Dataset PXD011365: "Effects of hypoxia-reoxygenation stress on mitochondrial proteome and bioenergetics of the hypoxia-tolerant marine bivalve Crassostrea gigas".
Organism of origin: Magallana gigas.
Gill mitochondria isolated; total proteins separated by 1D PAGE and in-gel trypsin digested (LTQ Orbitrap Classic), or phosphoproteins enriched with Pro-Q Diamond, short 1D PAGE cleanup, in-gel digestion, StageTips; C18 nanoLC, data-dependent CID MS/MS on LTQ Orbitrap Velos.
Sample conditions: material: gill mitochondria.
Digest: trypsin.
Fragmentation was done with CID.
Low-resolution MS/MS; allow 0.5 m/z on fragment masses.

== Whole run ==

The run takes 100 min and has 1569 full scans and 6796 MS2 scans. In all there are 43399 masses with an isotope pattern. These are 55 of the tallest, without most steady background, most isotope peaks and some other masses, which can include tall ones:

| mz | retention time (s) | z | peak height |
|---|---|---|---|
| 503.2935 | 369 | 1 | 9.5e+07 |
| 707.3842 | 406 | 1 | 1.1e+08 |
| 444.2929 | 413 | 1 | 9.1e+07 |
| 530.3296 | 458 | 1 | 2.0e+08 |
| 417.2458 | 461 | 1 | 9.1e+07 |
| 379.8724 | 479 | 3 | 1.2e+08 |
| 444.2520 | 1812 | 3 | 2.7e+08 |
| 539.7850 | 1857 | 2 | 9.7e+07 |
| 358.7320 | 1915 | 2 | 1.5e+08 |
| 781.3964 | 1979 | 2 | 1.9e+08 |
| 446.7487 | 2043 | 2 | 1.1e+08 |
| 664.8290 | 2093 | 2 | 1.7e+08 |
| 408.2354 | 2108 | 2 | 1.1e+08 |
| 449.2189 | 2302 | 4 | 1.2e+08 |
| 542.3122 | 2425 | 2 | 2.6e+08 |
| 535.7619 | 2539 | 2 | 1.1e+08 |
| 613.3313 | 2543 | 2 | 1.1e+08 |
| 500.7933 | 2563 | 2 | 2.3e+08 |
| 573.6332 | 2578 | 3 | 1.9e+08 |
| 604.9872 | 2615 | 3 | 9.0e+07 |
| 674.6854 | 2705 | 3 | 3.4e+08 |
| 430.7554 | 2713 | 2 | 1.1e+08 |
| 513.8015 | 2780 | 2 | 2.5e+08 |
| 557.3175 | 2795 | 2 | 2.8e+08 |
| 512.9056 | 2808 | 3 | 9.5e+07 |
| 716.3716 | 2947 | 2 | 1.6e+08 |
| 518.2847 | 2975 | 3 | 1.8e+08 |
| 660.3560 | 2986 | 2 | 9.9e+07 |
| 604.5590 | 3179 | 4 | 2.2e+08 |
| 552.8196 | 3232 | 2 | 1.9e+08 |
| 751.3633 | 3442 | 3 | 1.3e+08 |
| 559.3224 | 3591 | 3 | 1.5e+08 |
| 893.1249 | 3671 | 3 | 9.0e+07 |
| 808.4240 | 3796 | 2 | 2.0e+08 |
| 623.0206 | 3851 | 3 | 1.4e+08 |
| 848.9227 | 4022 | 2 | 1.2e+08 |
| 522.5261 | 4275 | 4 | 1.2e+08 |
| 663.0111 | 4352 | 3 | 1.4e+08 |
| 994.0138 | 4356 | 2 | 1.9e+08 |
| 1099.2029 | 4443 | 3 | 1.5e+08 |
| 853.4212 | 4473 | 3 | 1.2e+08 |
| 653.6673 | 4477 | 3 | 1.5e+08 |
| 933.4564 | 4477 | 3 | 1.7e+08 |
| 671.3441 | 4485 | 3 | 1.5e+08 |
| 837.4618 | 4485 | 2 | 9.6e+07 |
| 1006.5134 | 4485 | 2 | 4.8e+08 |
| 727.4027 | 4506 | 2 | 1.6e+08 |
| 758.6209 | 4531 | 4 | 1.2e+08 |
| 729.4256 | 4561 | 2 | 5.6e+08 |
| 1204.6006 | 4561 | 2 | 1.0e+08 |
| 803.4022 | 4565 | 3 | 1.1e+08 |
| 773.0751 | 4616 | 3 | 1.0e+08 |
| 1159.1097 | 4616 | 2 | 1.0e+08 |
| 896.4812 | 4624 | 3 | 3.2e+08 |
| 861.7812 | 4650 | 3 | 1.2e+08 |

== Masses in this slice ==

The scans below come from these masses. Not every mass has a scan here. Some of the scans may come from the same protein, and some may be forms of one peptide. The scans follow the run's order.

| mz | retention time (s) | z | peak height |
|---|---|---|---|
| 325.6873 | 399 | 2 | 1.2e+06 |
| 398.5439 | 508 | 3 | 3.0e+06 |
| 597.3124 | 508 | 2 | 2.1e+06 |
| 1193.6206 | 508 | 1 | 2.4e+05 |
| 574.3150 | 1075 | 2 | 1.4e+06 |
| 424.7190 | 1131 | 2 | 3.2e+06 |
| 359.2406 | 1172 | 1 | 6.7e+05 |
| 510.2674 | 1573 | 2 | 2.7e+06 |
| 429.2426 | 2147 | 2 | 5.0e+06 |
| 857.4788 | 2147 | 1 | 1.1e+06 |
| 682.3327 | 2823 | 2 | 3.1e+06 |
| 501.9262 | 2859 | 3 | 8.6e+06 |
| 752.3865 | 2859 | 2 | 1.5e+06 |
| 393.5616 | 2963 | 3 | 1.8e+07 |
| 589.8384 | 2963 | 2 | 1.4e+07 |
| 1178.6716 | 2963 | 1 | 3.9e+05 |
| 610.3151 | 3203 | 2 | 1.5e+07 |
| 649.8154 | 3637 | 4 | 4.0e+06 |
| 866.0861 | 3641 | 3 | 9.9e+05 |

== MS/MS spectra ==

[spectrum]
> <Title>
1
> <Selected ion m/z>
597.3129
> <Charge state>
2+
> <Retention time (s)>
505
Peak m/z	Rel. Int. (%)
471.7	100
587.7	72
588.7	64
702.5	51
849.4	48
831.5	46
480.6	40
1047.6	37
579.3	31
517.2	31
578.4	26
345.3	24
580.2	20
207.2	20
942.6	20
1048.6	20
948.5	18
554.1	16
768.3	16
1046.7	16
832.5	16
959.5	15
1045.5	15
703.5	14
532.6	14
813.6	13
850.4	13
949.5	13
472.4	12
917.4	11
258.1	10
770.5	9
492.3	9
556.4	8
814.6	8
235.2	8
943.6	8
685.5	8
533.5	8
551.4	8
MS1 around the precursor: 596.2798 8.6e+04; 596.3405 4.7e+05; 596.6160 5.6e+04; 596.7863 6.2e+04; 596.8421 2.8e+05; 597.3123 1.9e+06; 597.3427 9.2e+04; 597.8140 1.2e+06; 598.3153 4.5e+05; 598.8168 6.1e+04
Suggested sequence: SFQEGKGDVVK
Estimated probability: 99%
Next best: nothing close
Fragment annotation:
702.5,y7
849.4,b8
831.5,y8
480.6,y9++
1047.6,b10
517.2,y5
345.3,y3
207.2,a2
942.6,y9-NH3
1048.6,b10 13C
948.5,b9
554.1,y10++
832.5,y8 13C
959.5,y9
703.5,y7 13C
813.6,y8-H2O
850.4,b8 13C
949.5,b9 13C
492.3,b4
814.6,y8-H2O 13C
235.2,b2
943.6,y9-NH3 13C
685.5,y7-NH3

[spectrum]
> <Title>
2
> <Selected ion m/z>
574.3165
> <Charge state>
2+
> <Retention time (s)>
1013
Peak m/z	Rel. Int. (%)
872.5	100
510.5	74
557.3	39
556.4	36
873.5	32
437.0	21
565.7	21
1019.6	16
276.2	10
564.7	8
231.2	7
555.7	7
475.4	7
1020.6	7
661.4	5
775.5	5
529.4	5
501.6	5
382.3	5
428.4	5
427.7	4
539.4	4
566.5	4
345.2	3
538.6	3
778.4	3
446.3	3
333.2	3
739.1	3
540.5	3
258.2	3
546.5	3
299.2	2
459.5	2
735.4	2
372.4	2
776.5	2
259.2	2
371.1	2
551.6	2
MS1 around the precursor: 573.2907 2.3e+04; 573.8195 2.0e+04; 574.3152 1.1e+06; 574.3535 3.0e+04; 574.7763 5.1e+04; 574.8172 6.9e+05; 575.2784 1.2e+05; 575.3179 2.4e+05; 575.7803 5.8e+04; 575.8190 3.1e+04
Suggested sequence: KFPNSVSNVR
Estimated probability: 99%
Next best: nothing close
Fragment annotation:
872.5,y8
510.5,y9++
557.3,b5-NH3 or y5-NH3
556.4,b5-H2O
873.5,y8 13C
437.0,y8++
565.7,precursor-H2O++
1019.6,y9
276.2,b2
475.4,y4
1020.6,y9 13C
661.4,y6
775.5,y7
345.2,a3
258.2,b2-H2O
776.5,y7 13C

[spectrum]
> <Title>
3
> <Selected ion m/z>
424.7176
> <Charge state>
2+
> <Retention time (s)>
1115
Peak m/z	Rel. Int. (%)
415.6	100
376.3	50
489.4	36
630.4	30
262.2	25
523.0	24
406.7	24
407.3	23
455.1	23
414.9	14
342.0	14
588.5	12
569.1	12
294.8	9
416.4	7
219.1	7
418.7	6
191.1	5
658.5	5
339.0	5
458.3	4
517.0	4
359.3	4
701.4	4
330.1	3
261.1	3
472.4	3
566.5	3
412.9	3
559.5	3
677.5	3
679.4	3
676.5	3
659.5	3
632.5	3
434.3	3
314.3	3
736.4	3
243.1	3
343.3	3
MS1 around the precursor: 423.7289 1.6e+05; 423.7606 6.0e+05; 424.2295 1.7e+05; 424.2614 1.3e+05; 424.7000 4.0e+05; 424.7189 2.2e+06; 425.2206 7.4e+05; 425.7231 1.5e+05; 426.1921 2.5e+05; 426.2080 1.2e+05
Suggested sequence: EMVLNSR
Estimated probability: 80%
Next best: nothing close
Fragment annotation:
415.6,precursor-H2O++
376.3,y3
489.4,y4
262.2,y2
342.0,b3-H2O
588.5,y5
569.1,b5-H2O
294.8,y5++
701.4,y6-H2O
261.1,b2
472.4,y4-NH3
243.1,b2-H2O

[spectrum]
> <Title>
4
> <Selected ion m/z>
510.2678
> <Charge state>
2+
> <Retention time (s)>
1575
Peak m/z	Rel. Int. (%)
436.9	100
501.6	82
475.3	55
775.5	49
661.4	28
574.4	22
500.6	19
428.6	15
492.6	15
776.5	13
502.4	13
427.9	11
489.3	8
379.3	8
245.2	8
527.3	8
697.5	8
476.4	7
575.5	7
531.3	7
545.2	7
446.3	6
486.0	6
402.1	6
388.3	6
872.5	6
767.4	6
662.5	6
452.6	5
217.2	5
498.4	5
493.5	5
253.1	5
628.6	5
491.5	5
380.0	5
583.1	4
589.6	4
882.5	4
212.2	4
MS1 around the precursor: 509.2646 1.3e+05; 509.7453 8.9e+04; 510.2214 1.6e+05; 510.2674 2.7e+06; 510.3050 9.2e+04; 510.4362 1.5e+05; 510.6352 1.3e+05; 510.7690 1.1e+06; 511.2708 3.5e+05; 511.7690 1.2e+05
Relative to scan 2, the neutral mass is about 128.10 Da lighter. Shared peaks include that scan's y4, y6, y7, y8 and y8++.
Suggested sequence: FPNSVSNVR
Estimated probability: 99%
Next best: nothing close
Fragment annotation:
436.9,y8++
501.6,precursor-H2O++
475.3,y4
775.5,y7
661.4,y6
574.4,y5
776.5,y7 13C
427.9,y8-H2O++
245.2,b2
527.3,b5-H2O
476.4,y4 13C
575.5,y5 13C
545.2,b5
446.3,b4
388.3,y3
872.5,y8
662.5,y6 13C
217.2,a2

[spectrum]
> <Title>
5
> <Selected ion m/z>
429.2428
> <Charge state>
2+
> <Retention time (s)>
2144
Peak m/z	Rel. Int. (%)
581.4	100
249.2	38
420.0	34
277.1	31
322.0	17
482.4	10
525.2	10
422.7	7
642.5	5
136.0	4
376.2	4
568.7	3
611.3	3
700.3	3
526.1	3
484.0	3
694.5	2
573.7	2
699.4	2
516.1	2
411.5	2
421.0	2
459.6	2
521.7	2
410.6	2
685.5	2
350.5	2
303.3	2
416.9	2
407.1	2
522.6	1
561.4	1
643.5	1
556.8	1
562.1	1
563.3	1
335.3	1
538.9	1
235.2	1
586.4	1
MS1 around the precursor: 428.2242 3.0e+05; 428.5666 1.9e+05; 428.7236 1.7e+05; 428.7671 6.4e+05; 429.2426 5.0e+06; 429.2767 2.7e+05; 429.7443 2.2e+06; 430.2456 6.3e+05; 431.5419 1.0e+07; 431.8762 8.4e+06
Suggested sequence: YIVFTSK
Estimated probability: 95%
Next best: nothing close
Fragment annotation:
581.4,y5
249.2,a2
420.0,precursor-H2O++
277.1,b2
482.4,y4
376.2,b3
694.5,y6

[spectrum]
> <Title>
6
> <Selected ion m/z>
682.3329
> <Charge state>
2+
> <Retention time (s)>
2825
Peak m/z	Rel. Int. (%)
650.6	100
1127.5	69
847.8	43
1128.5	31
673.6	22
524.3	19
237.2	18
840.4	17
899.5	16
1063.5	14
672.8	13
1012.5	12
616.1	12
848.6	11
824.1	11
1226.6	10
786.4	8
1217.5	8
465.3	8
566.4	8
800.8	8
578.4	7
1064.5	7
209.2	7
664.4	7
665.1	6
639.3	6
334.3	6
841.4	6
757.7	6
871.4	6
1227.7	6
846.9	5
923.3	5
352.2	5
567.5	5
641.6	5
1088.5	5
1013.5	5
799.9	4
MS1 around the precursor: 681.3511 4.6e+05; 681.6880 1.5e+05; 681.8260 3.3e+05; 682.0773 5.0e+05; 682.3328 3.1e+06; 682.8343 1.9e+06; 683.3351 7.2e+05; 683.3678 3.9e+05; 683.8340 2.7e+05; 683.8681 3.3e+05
Suggested sequence: HVDILM[+15.9949]DTFEK
Estimated probability: 99%
Next best: nothing close
Fragment annotation:
1127.5,y9
1128.5,y9 13C
673.6,precursor-H2O++
524.3,y4
237.2,b2
840.4,b7
899.5,y7
1012.5,y8
1226.6,y10
786.4,y6
1217.5,b10
465.3,b4
578.4,b5
209.2,a2
639.3,y5
841.4,b7 13C
1227.7,y10 13C
923.3,b8-H2O
352.2,b3
1088.5,b9
1013.5,y8 13C

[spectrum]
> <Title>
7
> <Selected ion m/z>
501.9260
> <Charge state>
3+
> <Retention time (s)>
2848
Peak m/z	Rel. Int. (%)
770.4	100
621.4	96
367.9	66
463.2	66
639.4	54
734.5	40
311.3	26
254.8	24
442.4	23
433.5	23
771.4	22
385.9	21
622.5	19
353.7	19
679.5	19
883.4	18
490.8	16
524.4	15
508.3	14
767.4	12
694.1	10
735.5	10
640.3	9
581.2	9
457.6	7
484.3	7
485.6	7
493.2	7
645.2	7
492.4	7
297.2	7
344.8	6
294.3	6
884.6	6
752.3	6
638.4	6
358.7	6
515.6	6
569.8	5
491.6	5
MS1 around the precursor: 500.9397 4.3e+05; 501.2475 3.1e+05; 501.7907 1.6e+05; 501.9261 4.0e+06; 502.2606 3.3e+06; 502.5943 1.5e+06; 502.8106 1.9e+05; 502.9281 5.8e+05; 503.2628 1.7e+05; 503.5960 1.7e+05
Suggested sequence: RHVDILMDTFEK
Estimated probability: 99%
Next best: nothing close
Fragment annotation:
770.4,y6
621.4,b5
367.9,b6++
639.4,y5
734.5,b6
311.3,b5++
254.8,b4++
442.4,y7++
433.5,b7++ or y7-H2O++
771.4,y6 13C
385.9,y6++
622.5,b5 13C
679.5,b11++
883.4,y7
490.8,b8++
524.4,y4
508.3,b4
735.5,b6 13C
640.3,y5 13C
294.3,b2
884.6,y7 13C

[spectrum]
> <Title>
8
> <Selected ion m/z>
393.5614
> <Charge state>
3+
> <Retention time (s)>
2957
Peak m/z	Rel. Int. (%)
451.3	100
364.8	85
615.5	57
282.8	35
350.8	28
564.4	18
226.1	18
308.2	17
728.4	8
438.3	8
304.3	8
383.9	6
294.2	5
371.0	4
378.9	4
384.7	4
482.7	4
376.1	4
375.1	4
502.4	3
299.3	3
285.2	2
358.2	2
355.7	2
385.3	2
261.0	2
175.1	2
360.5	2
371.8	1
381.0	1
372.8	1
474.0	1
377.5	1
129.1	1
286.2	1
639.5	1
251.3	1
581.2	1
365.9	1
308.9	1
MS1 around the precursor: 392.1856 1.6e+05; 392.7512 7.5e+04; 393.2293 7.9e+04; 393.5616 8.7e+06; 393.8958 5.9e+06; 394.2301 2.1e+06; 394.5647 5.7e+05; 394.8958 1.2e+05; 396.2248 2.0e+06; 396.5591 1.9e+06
Suggested sequence: FRPTLIFER
Estimated probability: 99%
Next best: nothing close
Fragment annotation:
451.3,y3
364.8,b6++
615.5,b5
282.8,y4++
564.4,y4
226.1,y3++
308.2,b5++
728.4,b6
438.3,y7++ or b7++
502.4,b4
299.3,b5-H2O++

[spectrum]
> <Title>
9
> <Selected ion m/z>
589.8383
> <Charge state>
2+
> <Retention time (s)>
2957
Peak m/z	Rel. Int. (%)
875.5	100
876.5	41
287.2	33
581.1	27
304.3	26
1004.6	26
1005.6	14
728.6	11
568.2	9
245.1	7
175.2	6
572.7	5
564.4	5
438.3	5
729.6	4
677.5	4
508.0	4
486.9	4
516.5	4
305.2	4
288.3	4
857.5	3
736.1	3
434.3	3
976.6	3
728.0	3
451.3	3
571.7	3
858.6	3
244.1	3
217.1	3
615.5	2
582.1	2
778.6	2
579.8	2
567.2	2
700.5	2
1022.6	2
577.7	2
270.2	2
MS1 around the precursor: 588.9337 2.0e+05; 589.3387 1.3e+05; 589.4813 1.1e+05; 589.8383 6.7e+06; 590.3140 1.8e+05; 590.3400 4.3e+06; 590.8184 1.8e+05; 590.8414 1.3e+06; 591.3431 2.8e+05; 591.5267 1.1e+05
Same neutral mass as scan 8, at another charge and at about the same time. Shared peaks include that scan's b5, b6, y3 and y4.
Suggested sequence: FRPTLIFER
Estimated probability: 99%
Next best: nothing close
Fragment annotation:
875.5,y7
876.5,y7 13C
287.2,b2-NH3
581.1,precursor-H2O++
304.3,y2 or b2
1004.6,b8
1005.6,b8 13C
728.6,b6
175.2,y1
564.4,y4
729.6,b6 13C
677.5,y5
516.5,y8++
434.3,y3-NH3
451.3,y3
615.5,b5
778.6,y6
700.5,a6

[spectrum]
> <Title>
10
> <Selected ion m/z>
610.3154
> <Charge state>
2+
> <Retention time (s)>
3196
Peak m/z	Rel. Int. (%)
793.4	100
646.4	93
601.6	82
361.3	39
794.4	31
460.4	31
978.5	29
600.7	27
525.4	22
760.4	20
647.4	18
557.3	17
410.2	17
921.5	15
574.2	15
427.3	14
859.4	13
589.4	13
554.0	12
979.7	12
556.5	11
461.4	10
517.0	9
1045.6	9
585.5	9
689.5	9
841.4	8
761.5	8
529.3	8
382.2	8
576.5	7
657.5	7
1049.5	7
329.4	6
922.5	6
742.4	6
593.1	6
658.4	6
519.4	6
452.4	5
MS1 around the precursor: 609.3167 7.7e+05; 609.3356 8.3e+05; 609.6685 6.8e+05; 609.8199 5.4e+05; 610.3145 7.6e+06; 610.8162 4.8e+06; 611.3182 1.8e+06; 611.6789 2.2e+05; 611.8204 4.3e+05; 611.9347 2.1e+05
Suggested sequence: LGAGQFGEVWR
Estimated probability: 99%
Next best: nothing close
Fragment annotation:
793.4,y6
646.4,y5
601.6,precursor-H2O++
361.3,y2
794.4,y6 13C
460.4,y3
978.5,y8
525.4,y9++
760.4,b8
647.4,y5 13C
557.3,b6-NH3
410.2,b5-NH3
921.5,y7
574.2,b6
427.3,b5
859.4,b9
589.4,y4
554.0,y10++
979.7,y8 13C
1045.6,b10
841.4,b9-H2O
761.5,b8 13C
1049.5,y9
922.5,y7 13C
742.4,b8-H2O
452.4,y7-H2O++

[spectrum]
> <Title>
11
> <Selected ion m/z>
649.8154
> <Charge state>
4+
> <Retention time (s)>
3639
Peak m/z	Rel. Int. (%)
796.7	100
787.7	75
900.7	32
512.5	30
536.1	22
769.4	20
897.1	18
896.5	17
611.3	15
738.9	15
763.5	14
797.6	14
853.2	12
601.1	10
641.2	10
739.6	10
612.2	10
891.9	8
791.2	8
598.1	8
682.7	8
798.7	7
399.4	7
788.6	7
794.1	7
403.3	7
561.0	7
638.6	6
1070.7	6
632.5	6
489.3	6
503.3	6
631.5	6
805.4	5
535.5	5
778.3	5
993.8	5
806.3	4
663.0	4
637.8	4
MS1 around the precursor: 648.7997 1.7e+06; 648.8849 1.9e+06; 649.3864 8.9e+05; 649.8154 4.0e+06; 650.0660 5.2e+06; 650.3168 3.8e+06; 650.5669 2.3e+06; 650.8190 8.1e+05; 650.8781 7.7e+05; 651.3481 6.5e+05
Suggested sequence: YKPTWESIDSRPIPEWYDDAK
Estimated probability: 99%
Next best: nothing close
Fragment annotation:
796.7,y13++
787.7,b13++
900.7,b15++
512.5,y8++
769.4,y19+++
896.5,y15++
611.3,y5
738.9,y12++
853.2,y14++
601.1,b15+++
641.2,y16+++
891.9,b15-H2O++ or b15-NH3++
598.1,y15+++
682.7,b11++
399.4,y6++
403.3,b6++
561.0,b9++
805.4,b6
993.8,b16++

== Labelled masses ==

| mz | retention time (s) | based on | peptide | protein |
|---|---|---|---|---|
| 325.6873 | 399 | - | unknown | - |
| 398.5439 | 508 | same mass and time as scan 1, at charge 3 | SFQEGKGDVVK | Tyrosine-protein kinase (A0A8W8LFJ1) |
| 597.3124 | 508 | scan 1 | SFQEGKGDVVK | Tyrosine-protein kinase (A0A8W8LFJ1) |
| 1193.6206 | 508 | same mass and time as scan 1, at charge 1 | SFQEGKGDVVK | Tyrosine-protein kinase (A0A8W8LFJ1) |
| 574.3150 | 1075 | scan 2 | KFPNSVSNVR | (S)-3-amino-2-methylpropionate transaminase (K1QXS3) |
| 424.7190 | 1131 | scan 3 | EMVLNSR (uncertain) | - |
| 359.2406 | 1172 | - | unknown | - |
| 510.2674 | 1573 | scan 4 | FPNSVSNVR | (S)-3-amino-2-methylpropionate transaminase (K1QXS3) |
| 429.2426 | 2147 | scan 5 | YIVFTSK | alpha-L-fucosidase (A0A8W8MD47) |
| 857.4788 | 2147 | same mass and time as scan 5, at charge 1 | YIVFTSK | alpha-L-fucosidase (A0A8W8MD47) |
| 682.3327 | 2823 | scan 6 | HVDILM[+15.9949]DTFEK | (S)-3-amino-2-methylpropionate transaminase (K1QXS3) |
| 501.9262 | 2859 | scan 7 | RHVDILMDTFEK | (S)-3-amino-2-methylpropionate transaminase (K1QXS3) |
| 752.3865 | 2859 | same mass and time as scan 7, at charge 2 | RHVDILMDTFEK | (S)-3-amino-2-methylpropionate transaminase (K1QXS3) |
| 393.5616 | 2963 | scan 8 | FRPTLIFER | (S)-3-amino-2-methylpropionate transaminase (K1QXS3) |
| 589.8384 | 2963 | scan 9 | FRPTLIFER | (S)-3-amino-2-methylpropionate transaminase (K1QXS3) |
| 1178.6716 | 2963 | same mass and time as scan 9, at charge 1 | FRPTLIFER | (S)-3-amino-2-methylpropionate transaminase (K1QXS3) |
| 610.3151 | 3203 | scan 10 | LGAGQFGEVWR | Tyrosine-protein kinase (A0A8W8LFJ1) |
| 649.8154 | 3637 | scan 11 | YKPTWESIDSRPIPEWYDDAK | alpha-L-fucosidase (A0A8W8MD47) |
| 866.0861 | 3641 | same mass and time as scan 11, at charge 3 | YKPTWESIDSRPIPEWYDDAK | alpha-L-fucosidase (A0A8W8MD47) |

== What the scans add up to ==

- Scans 1 and 10: 2 peptides of Tyrosine-protein kinase (A0A8W8LFJ1, Magallana gigas). These scans cover residues 187-197 and 270-280 of its 531 residues.
- Scans 2, 4, 6, 7, 8 and 9: 5 peptides of (S)-3-amino-2-methylpropionate transaminase (CGI_10025808, K1QXS3, Magallana gigas). These scans cover residues 367-376 and 416-436 of its 443 residues.
- Scans 5 and 11: 2 peptides of alpha-L-fucosidase (A0A8W8MD47, Magallana gigas). These scans cover residues 28-48 and 122-128 of its 458 residues.